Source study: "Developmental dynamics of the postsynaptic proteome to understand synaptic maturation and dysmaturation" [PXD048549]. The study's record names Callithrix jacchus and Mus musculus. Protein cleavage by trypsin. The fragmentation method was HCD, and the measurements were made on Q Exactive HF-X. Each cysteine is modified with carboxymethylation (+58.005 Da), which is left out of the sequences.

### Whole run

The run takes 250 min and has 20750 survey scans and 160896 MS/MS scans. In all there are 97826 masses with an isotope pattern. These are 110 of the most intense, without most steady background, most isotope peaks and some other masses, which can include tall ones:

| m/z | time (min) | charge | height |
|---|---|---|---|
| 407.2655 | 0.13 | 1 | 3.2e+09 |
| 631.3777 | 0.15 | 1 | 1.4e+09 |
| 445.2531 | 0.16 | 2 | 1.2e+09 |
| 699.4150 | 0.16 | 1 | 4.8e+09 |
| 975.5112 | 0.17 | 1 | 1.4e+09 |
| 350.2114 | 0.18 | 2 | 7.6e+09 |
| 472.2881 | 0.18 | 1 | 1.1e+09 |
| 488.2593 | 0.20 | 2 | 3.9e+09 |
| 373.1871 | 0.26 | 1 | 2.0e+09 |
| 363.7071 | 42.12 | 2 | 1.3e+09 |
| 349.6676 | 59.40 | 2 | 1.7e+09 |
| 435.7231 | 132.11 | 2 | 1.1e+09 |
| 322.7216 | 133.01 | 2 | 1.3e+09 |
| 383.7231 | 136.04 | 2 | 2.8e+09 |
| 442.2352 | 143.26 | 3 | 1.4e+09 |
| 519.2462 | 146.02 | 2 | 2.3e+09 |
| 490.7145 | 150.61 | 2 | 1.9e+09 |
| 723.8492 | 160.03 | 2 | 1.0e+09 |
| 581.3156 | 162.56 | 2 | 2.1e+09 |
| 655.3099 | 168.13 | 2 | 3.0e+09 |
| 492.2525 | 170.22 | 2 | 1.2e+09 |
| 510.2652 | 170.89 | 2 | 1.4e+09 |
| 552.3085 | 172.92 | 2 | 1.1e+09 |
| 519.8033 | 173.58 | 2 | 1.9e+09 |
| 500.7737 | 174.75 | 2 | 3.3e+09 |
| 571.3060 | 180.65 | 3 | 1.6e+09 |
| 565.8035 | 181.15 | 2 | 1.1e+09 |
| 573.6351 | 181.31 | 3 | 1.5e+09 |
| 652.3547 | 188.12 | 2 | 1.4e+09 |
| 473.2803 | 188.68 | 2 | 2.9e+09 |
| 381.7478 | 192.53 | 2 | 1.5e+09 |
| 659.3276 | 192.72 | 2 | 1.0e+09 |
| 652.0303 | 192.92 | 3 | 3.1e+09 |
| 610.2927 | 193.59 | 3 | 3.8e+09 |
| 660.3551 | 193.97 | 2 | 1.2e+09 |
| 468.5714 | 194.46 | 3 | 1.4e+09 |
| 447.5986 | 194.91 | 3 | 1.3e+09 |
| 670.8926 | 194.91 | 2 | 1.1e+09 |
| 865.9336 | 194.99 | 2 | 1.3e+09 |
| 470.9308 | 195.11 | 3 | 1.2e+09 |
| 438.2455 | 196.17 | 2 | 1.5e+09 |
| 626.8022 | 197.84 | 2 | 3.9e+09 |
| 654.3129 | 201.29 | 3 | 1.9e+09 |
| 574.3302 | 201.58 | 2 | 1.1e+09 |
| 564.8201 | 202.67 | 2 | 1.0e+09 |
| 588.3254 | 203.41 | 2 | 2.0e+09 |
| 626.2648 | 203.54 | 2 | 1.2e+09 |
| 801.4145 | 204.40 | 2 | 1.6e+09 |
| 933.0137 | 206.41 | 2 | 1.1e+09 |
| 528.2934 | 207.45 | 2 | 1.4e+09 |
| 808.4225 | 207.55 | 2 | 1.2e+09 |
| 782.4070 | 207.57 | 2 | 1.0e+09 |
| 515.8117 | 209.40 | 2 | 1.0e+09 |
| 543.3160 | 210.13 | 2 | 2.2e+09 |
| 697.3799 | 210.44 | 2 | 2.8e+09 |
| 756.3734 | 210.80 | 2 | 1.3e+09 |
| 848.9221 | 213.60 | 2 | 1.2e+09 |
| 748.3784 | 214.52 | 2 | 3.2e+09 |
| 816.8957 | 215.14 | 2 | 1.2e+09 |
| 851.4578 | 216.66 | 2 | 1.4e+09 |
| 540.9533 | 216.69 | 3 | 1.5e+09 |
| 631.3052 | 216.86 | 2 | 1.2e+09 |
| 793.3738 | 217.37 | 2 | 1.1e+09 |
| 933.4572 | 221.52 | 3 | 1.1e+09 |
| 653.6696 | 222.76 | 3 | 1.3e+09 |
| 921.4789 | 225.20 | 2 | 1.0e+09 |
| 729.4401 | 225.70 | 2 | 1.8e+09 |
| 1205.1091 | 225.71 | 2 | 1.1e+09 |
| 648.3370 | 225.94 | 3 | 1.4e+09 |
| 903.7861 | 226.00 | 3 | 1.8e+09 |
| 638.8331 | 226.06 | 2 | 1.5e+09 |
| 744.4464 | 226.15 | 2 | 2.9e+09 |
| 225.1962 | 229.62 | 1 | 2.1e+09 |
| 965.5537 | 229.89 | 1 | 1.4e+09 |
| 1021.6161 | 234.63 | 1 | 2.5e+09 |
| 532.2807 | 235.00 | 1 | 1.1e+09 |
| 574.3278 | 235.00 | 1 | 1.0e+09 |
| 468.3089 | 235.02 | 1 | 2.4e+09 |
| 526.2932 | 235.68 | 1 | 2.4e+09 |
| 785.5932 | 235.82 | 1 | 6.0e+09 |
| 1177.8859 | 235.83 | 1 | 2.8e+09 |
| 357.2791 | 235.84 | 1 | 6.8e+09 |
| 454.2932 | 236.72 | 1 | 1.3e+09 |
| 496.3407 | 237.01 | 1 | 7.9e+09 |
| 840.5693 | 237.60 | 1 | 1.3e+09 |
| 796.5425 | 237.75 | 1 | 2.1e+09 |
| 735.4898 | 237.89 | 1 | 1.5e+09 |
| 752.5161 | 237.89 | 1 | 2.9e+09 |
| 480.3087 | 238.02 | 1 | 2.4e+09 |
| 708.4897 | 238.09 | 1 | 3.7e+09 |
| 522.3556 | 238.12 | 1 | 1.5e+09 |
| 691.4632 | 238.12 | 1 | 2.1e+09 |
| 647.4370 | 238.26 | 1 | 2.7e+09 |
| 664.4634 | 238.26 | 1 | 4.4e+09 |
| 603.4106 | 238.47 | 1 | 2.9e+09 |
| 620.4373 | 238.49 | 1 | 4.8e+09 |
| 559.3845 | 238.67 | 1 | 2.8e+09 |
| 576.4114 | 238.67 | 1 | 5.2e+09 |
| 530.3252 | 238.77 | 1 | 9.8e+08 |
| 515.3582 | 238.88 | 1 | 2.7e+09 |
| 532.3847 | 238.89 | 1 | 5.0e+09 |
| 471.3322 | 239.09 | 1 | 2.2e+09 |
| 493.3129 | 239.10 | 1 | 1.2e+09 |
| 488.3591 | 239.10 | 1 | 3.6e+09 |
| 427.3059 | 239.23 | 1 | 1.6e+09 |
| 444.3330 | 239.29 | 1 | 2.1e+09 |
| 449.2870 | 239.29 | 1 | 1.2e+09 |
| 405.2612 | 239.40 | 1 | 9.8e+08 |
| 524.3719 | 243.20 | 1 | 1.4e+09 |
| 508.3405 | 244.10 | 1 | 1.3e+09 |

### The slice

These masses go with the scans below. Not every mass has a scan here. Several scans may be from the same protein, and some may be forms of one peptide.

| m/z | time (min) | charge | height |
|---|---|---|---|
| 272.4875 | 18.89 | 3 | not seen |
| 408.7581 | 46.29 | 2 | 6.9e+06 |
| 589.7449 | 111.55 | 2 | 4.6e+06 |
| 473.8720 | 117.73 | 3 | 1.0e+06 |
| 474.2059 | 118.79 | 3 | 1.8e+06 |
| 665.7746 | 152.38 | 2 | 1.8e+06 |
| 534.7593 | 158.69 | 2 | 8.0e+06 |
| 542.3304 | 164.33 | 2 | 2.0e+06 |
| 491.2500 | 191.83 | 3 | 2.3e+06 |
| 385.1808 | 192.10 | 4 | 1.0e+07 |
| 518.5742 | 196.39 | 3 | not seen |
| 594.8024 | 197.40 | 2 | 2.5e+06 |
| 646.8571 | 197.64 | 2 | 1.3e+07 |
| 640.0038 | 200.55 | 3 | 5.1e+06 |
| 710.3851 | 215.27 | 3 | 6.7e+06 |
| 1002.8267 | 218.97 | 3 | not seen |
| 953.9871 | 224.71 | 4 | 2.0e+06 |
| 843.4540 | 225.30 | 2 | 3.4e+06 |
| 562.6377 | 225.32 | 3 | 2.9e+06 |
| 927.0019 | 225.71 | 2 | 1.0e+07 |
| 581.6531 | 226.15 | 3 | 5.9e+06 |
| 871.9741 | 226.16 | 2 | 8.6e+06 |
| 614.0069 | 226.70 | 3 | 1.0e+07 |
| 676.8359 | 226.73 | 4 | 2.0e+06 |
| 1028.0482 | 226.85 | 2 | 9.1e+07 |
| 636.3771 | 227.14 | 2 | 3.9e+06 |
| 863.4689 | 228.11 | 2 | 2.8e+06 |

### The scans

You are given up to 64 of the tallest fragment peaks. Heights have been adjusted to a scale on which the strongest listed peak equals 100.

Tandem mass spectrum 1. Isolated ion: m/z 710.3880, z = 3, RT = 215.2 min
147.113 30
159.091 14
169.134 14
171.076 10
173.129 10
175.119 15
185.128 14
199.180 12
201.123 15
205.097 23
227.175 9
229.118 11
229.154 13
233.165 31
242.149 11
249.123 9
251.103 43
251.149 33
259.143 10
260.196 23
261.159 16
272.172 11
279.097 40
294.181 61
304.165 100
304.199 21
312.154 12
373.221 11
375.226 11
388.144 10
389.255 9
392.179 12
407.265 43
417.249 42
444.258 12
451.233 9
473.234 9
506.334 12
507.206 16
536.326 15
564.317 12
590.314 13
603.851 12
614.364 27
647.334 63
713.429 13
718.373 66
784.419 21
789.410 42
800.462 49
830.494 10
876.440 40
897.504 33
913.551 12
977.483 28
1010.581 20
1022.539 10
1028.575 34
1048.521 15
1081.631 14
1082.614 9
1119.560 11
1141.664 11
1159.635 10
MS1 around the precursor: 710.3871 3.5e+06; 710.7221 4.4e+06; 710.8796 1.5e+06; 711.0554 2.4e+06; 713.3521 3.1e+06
Fragment matches:
- y7, 718.373
- y6, 647.334
- y8, 789.410
- y9, 876.440
- b8, 897.504
- y1, 147.113
- y10, 977.483
- y2, 260.196
- b7, 784.419
- b9, 1010.581
- y11, 1048.521
- b10, 1081.631
- y5, 590.314
- y12, 1119.560
- y3, 375.226
- int(GSQD), 388.144
Sequences that fit:
1. VKDELQALLAATSAAGSQDIK: 99%
Source protein: Alpha-1-syntrophin (SNTA1, U3EU55)

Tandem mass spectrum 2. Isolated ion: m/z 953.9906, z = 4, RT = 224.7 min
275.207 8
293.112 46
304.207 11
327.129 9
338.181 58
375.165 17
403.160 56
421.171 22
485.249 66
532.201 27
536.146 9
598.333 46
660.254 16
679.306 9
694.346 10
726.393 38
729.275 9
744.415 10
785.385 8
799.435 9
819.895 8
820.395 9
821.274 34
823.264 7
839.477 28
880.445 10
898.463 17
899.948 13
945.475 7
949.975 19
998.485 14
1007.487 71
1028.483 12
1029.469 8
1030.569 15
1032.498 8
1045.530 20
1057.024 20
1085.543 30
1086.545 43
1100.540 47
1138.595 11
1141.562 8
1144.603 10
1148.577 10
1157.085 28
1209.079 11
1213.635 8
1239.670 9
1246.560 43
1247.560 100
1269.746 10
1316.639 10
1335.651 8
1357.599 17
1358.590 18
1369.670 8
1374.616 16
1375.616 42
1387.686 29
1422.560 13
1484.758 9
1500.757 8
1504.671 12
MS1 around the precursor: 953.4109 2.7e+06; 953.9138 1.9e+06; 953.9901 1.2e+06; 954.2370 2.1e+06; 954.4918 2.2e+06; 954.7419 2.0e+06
Fragment matches:
- y19^2, 1007.487
- y21^2, 1100.540
- y32^3, 1086.545
- b15, 1387.686
- y22^2, 1157.085
- b11, 1045.530
- y20^2, 1057.024
- y18^2, 949.975
- b10, 898.463
- y19-H2O^2, 998.485
- y22-NH3^2, 1148.577
- b12, 1144.603
- b10-H2O, 880.445
- b14, 1316.639
- y14, 1484.758
- y11, 1239.670
- y15^2, 799.435
- y23^2, 1213.635
- b15-H2O, 1369.670
- b9, 785.385
- y2, 275.207
- b16, 1500.757
Sequences that fit:
1. GLAADQTGALFVGDAILSVN[Deamidated]GEDLSSATHDEAVQALKK: 90%
Source protein: Alpha-1-syntrophin (SNTA1, U3EU55)

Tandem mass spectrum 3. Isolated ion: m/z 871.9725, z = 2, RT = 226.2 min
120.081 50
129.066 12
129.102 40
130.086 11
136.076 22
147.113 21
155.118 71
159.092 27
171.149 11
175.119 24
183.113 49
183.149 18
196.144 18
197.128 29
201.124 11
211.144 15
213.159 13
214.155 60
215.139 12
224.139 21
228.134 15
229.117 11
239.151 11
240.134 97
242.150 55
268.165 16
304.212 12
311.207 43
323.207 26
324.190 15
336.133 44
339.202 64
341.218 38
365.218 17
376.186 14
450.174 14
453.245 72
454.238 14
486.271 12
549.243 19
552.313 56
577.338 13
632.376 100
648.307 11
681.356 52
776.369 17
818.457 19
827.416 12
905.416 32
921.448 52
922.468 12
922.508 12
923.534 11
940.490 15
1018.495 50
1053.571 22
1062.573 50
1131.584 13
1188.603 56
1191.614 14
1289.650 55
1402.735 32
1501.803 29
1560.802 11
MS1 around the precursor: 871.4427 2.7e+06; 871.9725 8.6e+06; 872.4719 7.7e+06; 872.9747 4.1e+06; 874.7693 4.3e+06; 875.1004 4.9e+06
Fragment matches:
- a2, 214.155
- y10, 1188.603
- b2, 242.150
- y11, 1289.650
- y8, 1018.495
- y2, 336.133
- b3, 341.218
- y12, 1402.735
- y7, 905.416
- y13, 1501.803
- b3-H2O, 323.207
- y1, 175.119
- b2-H2O, 224.139
- y4, 549.243
- y6, 776.369
- b3-NH3, 324.190
- y3, 450.174
- y9, 1131.584
- y5, 648.307
Sequences that fit:
1. QIVLTGILEQVVNCR: 90%
Source protein: Vacuolar protein sorting-associated protein 35 (VPS35, F7H0E8)

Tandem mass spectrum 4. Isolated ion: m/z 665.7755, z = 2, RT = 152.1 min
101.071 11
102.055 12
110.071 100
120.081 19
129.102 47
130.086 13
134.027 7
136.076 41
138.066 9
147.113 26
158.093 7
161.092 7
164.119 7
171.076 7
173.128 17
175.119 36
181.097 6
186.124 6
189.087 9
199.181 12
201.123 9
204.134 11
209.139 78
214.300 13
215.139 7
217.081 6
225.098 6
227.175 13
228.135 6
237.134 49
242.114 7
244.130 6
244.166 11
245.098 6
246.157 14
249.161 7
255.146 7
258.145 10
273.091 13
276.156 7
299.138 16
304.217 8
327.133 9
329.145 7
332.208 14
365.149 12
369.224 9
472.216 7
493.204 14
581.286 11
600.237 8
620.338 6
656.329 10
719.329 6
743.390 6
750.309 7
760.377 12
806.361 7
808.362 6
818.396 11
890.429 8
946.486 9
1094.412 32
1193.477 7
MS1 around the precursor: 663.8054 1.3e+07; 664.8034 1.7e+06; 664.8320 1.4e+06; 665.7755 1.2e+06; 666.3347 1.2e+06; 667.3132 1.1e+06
Fragment matches:
- immonium H, 110.071
- a2, 209.139
- b2, 237.134
- y1-H2O, 129.102
- immonium Y, 136.076
- y8, 1094.412
- y1, 147.113
- b3-H2O, 332.208
- y1-NH3, 130.086
- immonium E, 102.055
- y2-H2O, 258.145
- y4, 600.237
- y9, 1193.477
- y2, 276.156
Sequences that fit:
1. HVLCGYCYEK: 99%
Source protein: Large ribosomal subunit protein bL32m (Mrpl32, Q9DCI9, Mus musculus)

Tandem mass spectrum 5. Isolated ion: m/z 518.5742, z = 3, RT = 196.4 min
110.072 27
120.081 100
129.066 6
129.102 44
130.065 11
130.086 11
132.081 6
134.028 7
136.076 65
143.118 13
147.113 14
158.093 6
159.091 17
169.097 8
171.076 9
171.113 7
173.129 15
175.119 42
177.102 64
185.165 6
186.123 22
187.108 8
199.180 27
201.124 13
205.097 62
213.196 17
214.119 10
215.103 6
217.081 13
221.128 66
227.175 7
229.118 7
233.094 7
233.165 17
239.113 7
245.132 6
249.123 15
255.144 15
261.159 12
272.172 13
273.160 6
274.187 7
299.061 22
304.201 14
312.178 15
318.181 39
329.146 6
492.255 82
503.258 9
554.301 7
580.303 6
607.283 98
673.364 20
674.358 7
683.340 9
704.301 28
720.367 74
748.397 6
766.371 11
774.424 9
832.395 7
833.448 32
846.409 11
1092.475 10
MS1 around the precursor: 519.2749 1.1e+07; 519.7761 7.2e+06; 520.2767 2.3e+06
Fragment matches:
- immonium F, 120.081
- a2, 221.128
- immonium Y, 136.076
- y1, 175.119
- immonium H, 110.072
- y2, 312.178
- b2, 249.123
- y6, 846.409
- y8, 1092.475
- y5, 683.340
- y4, 554.301
- y1-NH3, 158.093
- int(NVD), 329.146
Sequences that fit:
1. TFNVDMYEEIHR: 99%
Source protein: COP9 signalosome complex subunit 1 (GPS1, A0A2R8M4M2)
Probably co-isolated: GFLIDGYPR (2+), giving b2 205.097, y2 272.172, b3 318.181, y4 492.255, y5 607.283, y6 720.367, b7 766.371, y7 833.448

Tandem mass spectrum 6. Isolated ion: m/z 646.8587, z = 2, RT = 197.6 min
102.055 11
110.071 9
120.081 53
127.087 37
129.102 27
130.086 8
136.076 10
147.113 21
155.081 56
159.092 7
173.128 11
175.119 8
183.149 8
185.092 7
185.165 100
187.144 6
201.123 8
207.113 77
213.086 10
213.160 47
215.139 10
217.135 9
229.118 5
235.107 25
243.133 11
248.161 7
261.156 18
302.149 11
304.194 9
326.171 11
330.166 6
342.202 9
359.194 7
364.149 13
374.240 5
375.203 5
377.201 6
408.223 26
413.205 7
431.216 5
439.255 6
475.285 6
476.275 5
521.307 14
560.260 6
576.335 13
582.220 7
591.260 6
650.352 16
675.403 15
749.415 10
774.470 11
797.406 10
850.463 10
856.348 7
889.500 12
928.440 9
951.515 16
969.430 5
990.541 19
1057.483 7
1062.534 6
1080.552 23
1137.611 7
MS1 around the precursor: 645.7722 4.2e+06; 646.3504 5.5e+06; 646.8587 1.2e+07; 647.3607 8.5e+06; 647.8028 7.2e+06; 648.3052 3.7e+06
Fragment matches:
- a2, 185.165
- immonium F, 120.081
- b2, 213.160
- y1-H2O, 129.102
- y3, 408.223
- y9, 1080.552
- y1, 147.113
- y2, 261.156
- y8, 951.515
- y5, 650.352
- y4, 521.307
- immonium E, 102.055
- y6, 749.415
- y7, 850.463
- b3, 342.202
- y1-NH3, 130.086
- int(TVE), 330.166
- int(ETTV), 431.216
- int(IFN), 375.203
Sequences that fit:
1. VLETTVEIFNK: 99%
Source protein: Vacuolar protein sorting-associated protein 35 (VPS35, F7H0E8)
Probably co-isolated: GPFTDVVTTNLK (2+), giving b2 155.081, b3 302.149, y3 374.240, y4 475.285, y5 576.335, y6 675.403, y7 774.470, y8 889.500, y9 990.541, y10 1137.611

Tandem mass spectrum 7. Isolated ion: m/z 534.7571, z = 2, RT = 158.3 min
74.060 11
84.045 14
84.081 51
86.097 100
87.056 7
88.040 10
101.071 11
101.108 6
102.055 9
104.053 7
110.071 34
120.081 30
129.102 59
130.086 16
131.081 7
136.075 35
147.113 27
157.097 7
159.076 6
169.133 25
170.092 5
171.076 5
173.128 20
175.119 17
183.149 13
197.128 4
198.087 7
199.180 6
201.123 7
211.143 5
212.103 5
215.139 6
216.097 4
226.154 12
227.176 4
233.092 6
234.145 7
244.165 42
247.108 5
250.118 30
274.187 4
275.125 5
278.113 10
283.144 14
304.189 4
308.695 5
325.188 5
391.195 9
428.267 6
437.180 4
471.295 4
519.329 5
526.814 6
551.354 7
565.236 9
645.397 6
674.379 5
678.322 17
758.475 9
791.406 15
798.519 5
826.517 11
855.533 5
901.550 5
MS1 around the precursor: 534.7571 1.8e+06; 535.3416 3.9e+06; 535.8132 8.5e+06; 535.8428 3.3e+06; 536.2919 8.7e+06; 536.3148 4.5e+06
Fragment matches:
- immonium L/I, 86.097
- immonium Y, 136.075
- a2, 250.118
- y1, 175.119
- y5, 678.322
- y6, 791.406
- immonium Q-NH3, 84.045
- immonium Q, 101.071
- immonium T, 74.060
- b2, 278.113
- y4, 565.236
- b3, 391.195
- a1, 87.056
- y3, 437.180
Sequences that fit:
1. NYLLQCTR: 90%
Source protein: Vacuolar protein sorting-associated protein 35 (VPS35, F7H0E8)

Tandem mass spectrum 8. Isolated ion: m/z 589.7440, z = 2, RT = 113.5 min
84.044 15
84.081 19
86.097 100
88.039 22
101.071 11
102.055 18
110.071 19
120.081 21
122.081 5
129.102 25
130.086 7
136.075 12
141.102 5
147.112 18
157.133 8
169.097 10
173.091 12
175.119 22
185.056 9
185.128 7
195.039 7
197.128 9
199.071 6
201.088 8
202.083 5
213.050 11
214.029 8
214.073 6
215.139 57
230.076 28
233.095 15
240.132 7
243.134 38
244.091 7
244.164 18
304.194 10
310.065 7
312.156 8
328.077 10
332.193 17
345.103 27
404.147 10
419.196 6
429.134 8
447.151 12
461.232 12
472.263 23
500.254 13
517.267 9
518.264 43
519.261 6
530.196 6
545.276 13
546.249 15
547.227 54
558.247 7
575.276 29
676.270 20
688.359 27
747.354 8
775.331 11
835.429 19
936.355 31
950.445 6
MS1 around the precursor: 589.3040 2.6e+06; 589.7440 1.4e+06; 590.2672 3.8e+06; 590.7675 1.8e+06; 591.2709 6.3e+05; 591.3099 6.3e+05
Fragment matches:
- immonium L/I, 86.097
- a2, 215.139
- y4, 547.227
- b2, 243.134
- y7, 936.355
- y1, 175.119
- y5, 676.270
- immonium E, 102.055
- immonium E-H2O, 84.044
- y6, 775.331
- b3, 404.147
- y4-NH3, 530.196
Sequences that fit:
1. LECVEPNCR: 99%
Source protein: Large ribosomal subunit protein eL42 (Rpl36a, P83882, Mus musculus)
Probably co-isolated: DNDFINEGQK (2+), giving y1 147.112, b2 230.076, y3 332.193, b3 345.103, y4 461.232, y5 575.276, y6 688.359, y7 835.429

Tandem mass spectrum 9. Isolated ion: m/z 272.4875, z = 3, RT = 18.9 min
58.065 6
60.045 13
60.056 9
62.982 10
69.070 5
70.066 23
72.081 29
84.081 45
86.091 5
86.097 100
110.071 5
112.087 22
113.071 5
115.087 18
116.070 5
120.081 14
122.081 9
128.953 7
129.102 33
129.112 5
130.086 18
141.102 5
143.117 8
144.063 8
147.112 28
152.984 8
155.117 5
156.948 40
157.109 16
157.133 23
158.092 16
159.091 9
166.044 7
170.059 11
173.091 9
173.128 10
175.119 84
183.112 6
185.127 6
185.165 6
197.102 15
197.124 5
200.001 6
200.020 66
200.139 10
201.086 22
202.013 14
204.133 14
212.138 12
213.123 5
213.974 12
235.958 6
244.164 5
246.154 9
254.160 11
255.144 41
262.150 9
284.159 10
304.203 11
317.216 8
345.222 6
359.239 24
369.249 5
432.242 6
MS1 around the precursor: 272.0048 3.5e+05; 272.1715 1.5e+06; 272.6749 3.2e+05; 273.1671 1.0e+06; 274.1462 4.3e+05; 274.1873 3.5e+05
Fragment matches: nothing assigned
Sequences that fit: no confident match

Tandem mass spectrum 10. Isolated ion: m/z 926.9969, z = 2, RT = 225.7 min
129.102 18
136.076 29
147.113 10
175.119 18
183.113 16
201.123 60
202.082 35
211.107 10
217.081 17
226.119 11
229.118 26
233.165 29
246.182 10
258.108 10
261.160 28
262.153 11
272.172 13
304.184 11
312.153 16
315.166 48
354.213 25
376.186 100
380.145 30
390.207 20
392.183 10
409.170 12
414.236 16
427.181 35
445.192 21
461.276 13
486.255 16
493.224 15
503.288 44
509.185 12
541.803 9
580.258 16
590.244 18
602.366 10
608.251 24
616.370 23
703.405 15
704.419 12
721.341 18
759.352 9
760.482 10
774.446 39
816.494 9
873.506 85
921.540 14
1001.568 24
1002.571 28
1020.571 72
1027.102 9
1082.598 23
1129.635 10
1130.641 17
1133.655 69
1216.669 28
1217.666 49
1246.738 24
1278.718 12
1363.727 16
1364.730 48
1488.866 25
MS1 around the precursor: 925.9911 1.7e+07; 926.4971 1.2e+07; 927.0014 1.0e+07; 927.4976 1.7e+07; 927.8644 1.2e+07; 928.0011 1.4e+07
Fragment matches:
- b3, 376.186
- y8, 873.506
- y11 isotope, 1217.666
- y12 isotope, 1364.730
- y4, 503.288
- y7, 774.446
- a2, 233.165
- y9 isotope, 1002.571
- y11, 1216.669
- b2, 261.160
- y9, 1001.568
- y3, 390.207
- y1, 175.119
- y10 isotope, 1130.641
- y12, 1363.727
- y6, 703.405
- y2, 262.153
- y10, 1129.635
- y5, 602.366
Sequences that fit:
1. LFDIFSQQVATVIQSR picked at isotope +1: 70%
2. LFDIFSQ[Deamidated]QVATVIQSR: 10%
Source protein: Vacuolar protein sorting-associated protein 35 (VPS35, F7H0E8), if the peptide is right

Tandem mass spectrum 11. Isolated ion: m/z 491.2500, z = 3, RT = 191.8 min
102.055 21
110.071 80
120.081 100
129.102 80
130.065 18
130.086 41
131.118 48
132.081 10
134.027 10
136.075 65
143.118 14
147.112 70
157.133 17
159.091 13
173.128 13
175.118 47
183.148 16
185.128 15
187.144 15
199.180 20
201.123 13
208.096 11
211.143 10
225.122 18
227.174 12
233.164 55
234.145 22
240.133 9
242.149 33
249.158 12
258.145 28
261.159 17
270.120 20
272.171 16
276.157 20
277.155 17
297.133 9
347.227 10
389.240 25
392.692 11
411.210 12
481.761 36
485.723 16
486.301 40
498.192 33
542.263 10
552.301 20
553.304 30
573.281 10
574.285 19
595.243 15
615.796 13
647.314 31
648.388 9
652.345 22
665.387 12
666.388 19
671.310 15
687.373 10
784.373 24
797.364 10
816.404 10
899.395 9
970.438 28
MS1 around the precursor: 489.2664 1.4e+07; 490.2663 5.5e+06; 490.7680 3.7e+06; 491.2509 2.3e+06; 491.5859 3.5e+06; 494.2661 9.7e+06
Fragment matches:
- immonium F, 120.081
- immonium H, 110.071
- y1, 175.118
- y4, 486.301
- b2, 242.149
- y5, 647.314
- y8, 970.438
- y6, 784.373
- b2-NH3, 225.122
- y8^2, 485.723
- y11-NH3^2, 671.310
- y10^2, 615.796
- y6^2, 392.692
- y9^2, 542.263
- y7, 899.395
Sequences that fit:
1. LQFIADHCPTLR: 99%
Source protein: COP9 signalosome complex subunit 1 (GPS1, A0A2R8M4M2)

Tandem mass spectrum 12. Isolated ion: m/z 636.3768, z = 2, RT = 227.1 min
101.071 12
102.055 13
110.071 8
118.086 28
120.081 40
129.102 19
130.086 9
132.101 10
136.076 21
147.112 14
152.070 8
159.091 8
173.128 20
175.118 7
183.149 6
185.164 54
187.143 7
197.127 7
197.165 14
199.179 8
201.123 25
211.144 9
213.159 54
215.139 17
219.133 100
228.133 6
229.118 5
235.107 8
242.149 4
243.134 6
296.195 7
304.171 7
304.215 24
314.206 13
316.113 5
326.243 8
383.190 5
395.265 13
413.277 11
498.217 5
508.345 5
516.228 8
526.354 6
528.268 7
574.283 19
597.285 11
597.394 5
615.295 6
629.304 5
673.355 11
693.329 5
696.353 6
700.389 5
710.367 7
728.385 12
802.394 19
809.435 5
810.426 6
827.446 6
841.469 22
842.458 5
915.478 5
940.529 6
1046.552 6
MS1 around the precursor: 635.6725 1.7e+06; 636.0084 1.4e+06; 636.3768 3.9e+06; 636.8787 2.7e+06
Fragment matches:
- y2, 219.133
- b2, 213.159
- a2, 185.164
- y1, 118.086
- y2-H2O, 201.123
- b8, 841.469
- int(LT), 215.139
- immonium E, 102.055
- b4-H2O, 395.265
- y3-H2O, 314.206
- y7-H2O, 728.385
- b4, 413.277
- b3, 326.243
- int(LT-H2O), 197.127
- int(LT-CO), 187.143
- b5, 526.354
- b9, 940.529
- b5-H2O, 508.345
- int(AED), 316.113
- b6, 597.394
Sequences that fit:
1. VLLSLAEDVLTV: 99%
Source protein: Alpha-1-syntrophin (SNTA1, U3EU55)

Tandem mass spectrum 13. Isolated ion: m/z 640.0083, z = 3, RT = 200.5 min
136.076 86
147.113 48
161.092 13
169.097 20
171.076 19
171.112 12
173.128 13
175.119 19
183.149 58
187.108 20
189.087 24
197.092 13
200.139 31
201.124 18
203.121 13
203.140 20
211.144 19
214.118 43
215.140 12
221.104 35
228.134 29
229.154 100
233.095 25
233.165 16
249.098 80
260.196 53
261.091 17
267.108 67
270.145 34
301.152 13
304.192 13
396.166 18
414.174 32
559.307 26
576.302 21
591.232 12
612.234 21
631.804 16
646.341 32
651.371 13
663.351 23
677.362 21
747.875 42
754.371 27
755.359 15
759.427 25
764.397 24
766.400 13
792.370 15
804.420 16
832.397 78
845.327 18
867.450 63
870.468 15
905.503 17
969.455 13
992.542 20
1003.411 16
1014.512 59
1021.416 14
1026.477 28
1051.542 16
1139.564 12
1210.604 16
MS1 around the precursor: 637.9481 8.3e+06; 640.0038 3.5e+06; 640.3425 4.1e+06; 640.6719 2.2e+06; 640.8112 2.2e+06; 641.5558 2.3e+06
Fragment matches:
- y8, 832.397
- b2, 214.118
- y16^2, 747.875
- y10, 1026.477
- y1, 175.119
- y12, 1210.604
- y17^2, 804.420
- b2-NH3, 197.092
- y9, 969.455
- y11, 1139.564
Sequences that fit:
1. VNPLGGAVALGHPLGCTGAR: 90%
Source protein: 3-ketoacyl-CoA thiolase, peroxisomal isoform a (ACAA1, F7DG24)

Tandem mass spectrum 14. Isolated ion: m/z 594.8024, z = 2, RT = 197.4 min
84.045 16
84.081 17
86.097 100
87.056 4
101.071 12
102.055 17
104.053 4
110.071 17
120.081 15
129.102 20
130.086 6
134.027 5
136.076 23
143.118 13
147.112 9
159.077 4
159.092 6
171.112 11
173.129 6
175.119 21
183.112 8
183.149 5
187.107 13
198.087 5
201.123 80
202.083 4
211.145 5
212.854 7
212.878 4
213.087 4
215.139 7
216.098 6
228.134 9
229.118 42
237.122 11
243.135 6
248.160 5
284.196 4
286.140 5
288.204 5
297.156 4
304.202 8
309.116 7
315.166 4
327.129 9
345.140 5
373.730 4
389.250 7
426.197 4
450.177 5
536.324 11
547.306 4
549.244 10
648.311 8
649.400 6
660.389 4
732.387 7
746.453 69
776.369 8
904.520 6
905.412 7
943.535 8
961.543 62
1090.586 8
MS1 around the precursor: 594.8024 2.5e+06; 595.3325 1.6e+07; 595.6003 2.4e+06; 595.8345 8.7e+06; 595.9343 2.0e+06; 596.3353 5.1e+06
Relative to scan 3, this peptide measures about 554.34 Da lighter. The peaks in common include that scan's y1, y3, y4, y5, y6 and y7.
Fragment matches:
- immonium L/I, 86.097
- y1, 175.119
- immonium E, 102.055
- immonium E-H2O, 84.045
- a2, 143.118
- immonium Q, 101.071
- b2, 171.112
- y4, 549.244
- y5, 648.311
- y6, 776.369
- y7, 905.412
- y3, 450.177
- immonium N, 87.056
- b3, 284.196
Sequences that fit:
1. GILEQVVNCR: 85%
Source protein: Vacuolar protein sorting-associated protein 35 (VPS35, F7H0E8)

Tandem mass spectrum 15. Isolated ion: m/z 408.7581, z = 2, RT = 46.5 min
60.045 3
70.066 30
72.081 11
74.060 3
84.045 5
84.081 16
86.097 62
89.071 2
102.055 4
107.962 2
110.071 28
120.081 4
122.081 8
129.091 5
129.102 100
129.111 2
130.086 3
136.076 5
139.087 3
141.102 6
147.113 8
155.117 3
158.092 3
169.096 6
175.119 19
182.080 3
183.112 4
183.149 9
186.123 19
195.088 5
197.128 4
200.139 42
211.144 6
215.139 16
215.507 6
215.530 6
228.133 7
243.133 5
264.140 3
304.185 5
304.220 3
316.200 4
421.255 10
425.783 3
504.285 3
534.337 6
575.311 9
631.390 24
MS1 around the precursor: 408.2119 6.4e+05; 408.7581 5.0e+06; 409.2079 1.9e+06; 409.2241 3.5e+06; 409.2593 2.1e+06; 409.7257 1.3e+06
Fragment matches: nothing assigned
Sequences that fit: unidentified

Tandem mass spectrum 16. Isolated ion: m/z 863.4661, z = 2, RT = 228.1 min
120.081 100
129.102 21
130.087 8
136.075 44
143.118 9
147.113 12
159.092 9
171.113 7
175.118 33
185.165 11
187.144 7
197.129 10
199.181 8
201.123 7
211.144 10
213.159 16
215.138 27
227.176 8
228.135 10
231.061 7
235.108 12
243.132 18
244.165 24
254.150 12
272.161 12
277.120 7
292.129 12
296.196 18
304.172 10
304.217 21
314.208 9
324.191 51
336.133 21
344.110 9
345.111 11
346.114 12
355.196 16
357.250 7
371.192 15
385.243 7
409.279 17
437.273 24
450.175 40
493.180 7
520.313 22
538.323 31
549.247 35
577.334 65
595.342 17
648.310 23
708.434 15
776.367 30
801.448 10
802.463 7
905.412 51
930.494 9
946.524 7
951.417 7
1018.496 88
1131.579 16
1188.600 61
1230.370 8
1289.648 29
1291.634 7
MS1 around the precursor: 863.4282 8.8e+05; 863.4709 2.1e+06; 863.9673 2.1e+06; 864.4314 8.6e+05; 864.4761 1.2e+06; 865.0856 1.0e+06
Relative to scan 3, this peptide measures about 17.01 Da lighter. The peaks in common include that scan's y4, y5, y6, y7, y8, y9, y10 and y11.
Fragment matches:
- y8, 1018.496
- b6-H2O, 577.334
- y10, 1188.600
- y7, 905.412
- b3, 324.191
- y3, 450.175
- y4, 549.247
- y1, 175.118
- b5, 538.323
- y6, 776.367
- y11, 1289.648
- int(LT), 215.138
- b4, 437.273
- y5, 648.310
- b5-H2O, 520.313
- y2, 336.133
- a3, 296.196
- int(LE), 243.132
- a4, 409.279
- b6, 595.342
- y9, 1131.579
- int(IV), 213.159
- int(LEQ), 371.192
- b7, 708.434
- int(LTG-H2O), 254.150
- int(LTG), 272.161
- int(IV-CO), 185.165
- a2, 197.129
- int(QV), 228.135
- int(VLT), 314.208
- int(GI-CO), 143.118
- int(IL-CO), 199.181
- int(IL), 227.176
- int(GI), 171.113
- int(LTGI), 385.243
- int(LT-CO), 187.144
Sequences that fit:
1. [Gln->pyro-Glu]-QIVLTGILEQVVNCR: 99%
Source protein: Vacuolar protein sorting-associated protein 35 (VPS35, F7H0E8)

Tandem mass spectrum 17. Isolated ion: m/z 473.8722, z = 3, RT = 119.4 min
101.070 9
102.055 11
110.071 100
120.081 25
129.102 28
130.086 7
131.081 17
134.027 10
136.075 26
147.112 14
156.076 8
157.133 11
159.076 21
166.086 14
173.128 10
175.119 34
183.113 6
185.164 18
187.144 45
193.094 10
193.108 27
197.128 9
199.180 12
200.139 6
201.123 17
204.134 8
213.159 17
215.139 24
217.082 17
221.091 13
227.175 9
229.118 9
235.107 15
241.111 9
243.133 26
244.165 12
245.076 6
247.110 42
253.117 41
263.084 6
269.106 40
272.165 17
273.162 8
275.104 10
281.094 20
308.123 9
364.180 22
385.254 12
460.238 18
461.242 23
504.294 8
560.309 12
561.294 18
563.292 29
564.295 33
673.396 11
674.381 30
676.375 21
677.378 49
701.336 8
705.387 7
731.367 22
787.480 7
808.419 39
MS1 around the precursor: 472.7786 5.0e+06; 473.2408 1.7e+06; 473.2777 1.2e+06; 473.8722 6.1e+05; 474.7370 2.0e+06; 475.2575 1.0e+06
Fragment matches: nothing assigned
Sequences that fit: unassigned

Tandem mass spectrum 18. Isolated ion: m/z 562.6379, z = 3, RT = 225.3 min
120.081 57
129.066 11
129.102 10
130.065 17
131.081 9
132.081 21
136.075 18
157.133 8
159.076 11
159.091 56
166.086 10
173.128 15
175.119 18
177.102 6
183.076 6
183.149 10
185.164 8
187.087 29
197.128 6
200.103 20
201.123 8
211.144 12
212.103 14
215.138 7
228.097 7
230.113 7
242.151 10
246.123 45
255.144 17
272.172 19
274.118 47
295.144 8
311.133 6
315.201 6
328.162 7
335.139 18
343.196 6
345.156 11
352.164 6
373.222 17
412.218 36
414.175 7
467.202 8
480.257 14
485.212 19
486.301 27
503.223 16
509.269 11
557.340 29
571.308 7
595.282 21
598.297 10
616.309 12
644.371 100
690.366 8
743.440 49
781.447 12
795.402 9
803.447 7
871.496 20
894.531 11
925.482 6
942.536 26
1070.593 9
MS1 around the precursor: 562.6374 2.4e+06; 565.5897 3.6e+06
Fragment matches:
- y6, 644.371
- immonium W, 159.091
- y7, 743.440
- b2, 274.118
- a2, 246.123
- y5, 557.340
- y4, 486.301
- y9, 942.536
- y8, 871.496
- int(QA), 200.103
- y2, 272.172
- b5-H2O, 485.212
- y1, 175.119
- y3, 373.222
- y2-NH3, 255.144
- b5, 503.223
- int(ASA-H2O), 212.103
- b6, 616.309
- int(AS), 159.076
- b3, 345.156
- b6-H2O, 598.297
- int(IQ), 242.151
- y10, 1070.593
- int(AS-CO), 131.081
- int(ASA), 230.113
- b4-H2O, 414.175
- int(QAQ), 328.162
- int(LT), 215.138
- int(ASAI), 343.196
- int(LT-H2O), 197.128
Sequences that fit:
1. SWASAIQAQVSALTPR: 99%
Source protein: Alpha-1-syntrophin (SNTA1, U3EU55)

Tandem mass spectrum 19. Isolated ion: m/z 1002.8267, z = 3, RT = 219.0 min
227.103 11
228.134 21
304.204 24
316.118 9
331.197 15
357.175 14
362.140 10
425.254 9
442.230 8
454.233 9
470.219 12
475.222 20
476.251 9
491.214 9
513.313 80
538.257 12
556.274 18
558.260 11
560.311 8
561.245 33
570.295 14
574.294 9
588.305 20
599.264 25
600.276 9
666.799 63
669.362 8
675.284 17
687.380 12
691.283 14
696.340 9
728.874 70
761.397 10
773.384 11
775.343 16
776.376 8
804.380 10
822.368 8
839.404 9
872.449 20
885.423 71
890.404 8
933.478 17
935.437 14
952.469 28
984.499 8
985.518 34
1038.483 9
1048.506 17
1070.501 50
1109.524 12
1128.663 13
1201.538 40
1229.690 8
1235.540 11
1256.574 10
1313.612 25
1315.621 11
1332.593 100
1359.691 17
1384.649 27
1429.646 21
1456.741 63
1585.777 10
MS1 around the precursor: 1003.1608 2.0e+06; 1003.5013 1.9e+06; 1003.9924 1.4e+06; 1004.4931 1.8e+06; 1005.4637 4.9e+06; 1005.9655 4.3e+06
Fragment matches:
- y13^2, 728.874
- y13, 1456.741
- b9, 952.469
- int(PESGVE), 599.264
- b5, 556.274
- y12, 1359.691
- y9, 1048.506
- y8, 933.478
- b9-NH3, 935.437
- b5-H2O, 538.257
- y14, 1585.777
- y6, 761.397
- y4, 476.251
- b8-NH3, 822.368
Sequences that fit:
1. ELQNAPDAIPESGVEPPTLDTAWVEATR: 90%
Source protein: COP9 signalosome complex subunit 1 (GPS1, A0A2R8M4M2)

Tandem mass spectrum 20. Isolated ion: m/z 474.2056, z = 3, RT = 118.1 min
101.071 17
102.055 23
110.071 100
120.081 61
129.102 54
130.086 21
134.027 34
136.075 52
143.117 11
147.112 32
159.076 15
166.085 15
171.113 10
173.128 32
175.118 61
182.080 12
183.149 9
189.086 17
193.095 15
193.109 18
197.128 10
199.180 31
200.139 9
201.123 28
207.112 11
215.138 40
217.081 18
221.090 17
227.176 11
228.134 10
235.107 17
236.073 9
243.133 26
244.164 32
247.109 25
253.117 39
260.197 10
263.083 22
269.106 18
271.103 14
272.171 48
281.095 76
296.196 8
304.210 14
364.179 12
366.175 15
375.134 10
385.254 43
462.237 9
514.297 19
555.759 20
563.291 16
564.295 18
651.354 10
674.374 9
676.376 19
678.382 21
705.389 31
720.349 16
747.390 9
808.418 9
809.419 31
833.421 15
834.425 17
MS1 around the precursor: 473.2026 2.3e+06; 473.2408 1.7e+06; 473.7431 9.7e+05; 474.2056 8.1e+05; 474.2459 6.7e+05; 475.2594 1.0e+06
Fragment matches:
- immonium H, 110.071
- a2, 281.095
- y1, 175.118
- immonium F, 120.081
- y3, 385.254
- a1, 134.027
- immonium E, 102.055
- y9^2, 555.759
- y4, 514.297
- y5, 651.354
- y6-H2O, 747.390
Sequences that fit:
1. CFSEENHEPLR picked at isotope +2: 75%
Source protein: Vacuolar protein sorting-associated protein 35 (VPS35, F7H0E8), if the peptide is right

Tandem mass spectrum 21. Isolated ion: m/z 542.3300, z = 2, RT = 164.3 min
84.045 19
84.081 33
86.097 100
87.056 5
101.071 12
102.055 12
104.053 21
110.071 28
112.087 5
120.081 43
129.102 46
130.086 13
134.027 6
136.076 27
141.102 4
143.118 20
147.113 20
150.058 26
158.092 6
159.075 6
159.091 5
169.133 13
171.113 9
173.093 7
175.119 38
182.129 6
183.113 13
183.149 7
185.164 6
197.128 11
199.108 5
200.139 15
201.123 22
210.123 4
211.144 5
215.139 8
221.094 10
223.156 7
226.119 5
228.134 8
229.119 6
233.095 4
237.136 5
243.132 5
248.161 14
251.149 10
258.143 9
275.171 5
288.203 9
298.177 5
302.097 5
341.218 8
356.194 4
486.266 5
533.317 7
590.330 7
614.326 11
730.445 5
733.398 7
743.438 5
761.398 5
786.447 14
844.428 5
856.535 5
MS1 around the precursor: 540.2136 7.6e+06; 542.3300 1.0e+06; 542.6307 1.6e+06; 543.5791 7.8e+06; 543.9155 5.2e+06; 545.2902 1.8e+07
Fragment matches:
- immonium L/I, 86.097
- y1-H2O, 129.102
- immonium K-NH3, 84.081
- y1, 147.113
- immonium Q-NH3, 84.045
- a2, 200.139
- y1-NH3, 130.086
- a1, 101.071
- y2-NH3, 258.143
- b3, 341.218
- b2, 228.134
- y2, 275.171
- y6, 743.438
- immonium N, 87.056
- int(LNQ), 356.194
- b2-H2O, 210.123
Sequences that fit:
1. QVLNQLIQK: 40%
Source protein: Vacuolar protein sorting-associated protein 35 (VPS35, F7H0E8), if the peptide is right

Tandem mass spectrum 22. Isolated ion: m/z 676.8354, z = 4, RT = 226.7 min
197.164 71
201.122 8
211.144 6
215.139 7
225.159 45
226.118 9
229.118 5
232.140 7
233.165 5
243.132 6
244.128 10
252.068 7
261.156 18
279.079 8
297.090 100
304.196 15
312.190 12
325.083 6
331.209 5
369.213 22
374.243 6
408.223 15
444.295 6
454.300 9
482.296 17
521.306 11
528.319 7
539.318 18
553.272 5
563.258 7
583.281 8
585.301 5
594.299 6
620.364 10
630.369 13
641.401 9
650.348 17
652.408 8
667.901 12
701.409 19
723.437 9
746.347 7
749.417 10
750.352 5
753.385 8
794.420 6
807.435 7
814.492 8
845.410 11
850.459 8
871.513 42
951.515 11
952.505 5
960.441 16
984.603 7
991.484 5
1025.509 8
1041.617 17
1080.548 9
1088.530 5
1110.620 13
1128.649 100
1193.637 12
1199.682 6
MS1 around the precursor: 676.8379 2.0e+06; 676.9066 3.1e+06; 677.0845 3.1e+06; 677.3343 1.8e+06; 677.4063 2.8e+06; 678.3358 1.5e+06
Relative to scan 6, this peptide measures about 1411.61 Da heavier. Recurring here: scan 6's y2, y3, y4, y5, y6, y7, y8 and y9.
Fragment matches:
- a2, 297.090
- y2, 261.156
- y5, 650.348
- y3, 408.223
- y10, 1193.637
- y4, 521.306
- y8, 951.515
- y2-NH3, 244.128
- y6, 749.417
- y9, 1080.548
- int(PDRVD), 583.281
- y7, 850.459
- int(PDRVDY), 746.347
- b2, 325.083
Sequences that fit:
1. CYPDRVDYVDKVLETTVEIFNK: 90%
Source protein: Vacuolar protein sorting-associated protein 35 (VPS35, F7H0E8)

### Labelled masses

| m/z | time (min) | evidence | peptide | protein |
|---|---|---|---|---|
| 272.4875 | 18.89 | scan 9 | unknown | - |
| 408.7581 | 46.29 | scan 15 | unknown | - |
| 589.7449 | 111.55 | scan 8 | LECVEPNCR | Rpl36a |
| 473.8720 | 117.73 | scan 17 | unknown | - |
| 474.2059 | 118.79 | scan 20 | CFSEENHEPLR picked at isotope +2 (uncertain) | VPS35, if the peptide is right |
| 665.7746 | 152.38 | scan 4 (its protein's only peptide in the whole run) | HVLCGYCYEK | Mrpl32 (rests on one peptide) |
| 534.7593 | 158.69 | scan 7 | NYLLQCTR | VPS35 |
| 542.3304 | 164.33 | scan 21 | QVLNQLIQK (only a guess) | VPS35, if the peptide is right |
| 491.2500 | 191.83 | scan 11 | LQFIADHCPTLR | GPS1 |
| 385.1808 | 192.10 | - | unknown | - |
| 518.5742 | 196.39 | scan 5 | TFNVDMYEEIHR | GPS1 |
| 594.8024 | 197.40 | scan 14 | GILEQVVNCR | VPS35 |
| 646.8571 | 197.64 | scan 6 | VLETTVEIFNK | VPS35 |
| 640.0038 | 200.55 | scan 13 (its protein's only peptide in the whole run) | VNPLGGAVALGHPLGCTGAR | ACAA1 (rests on one peptide) |
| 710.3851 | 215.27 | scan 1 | VKDELQALLAATSAAGSQDIK | SNTA1 |
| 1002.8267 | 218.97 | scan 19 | ELQNAPDAIPESGVEPPTLDTAWVEATR | GPS1 |
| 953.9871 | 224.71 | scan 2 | GLAADQTGALFVGDAILSVN[Deamidated]GEDLSSATHDEAVQALKK | SNTA1 |
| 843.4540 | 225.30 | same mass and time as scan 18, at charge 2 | SWASAIQAQVSALTPR | SNTA1 |
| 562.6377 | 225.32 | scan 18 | SWASAIQAQVSALTPR | SNTA1 |
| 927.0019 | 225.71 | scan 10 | LFDIFSQQVATVIQSR picked at isotope +1 (uncertain) | VPS35, if the peptide is right |
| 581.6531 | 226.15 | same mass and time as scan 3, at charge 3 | QIVLTGILEQVVNCR | VPS35 |
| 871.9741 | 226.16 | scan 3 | QIVLTGILEQVVNCR | VPS35 |
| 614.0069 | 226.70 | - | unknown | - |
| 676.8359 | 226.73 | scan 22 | CYPDRVDYVDKVLETTVEIFNK | VPS35 |
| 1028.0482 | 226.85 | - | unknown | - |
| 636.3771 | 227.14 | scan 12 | VLLSLAEDVLTV | SNTA1 |
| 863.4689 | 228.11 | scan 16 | [Gln->pyro-Glu]-QIVLTGILEQVVNCR | VPS35 |

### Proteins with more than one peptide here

- Scans 1, 2, 12 and 18: 4 peptides of Alpha-1-syntrophin (SNTA1, U3EU55). These scans cover residues 31-42, 120-157 and 259-295 of its 505 residues.
- Scans 3, 6, 7, 14, 16 and 22: 5 peptides of Vacuolar protein sorting-associated protein 35 (VPS35, F7H0E8). These scans cover residues 151-158, 240-254 and 361-382 of its 796 residues. Scans 10, 20 and 21 may belong here too.
- Scans 5, 11 and 19: 3 peptides of COP9 signalosome complex subunit 1 (GPS1, A0A2R8M4M2). These scans cover residues 257-268, 282-293 and 301-328 of its 684 residues.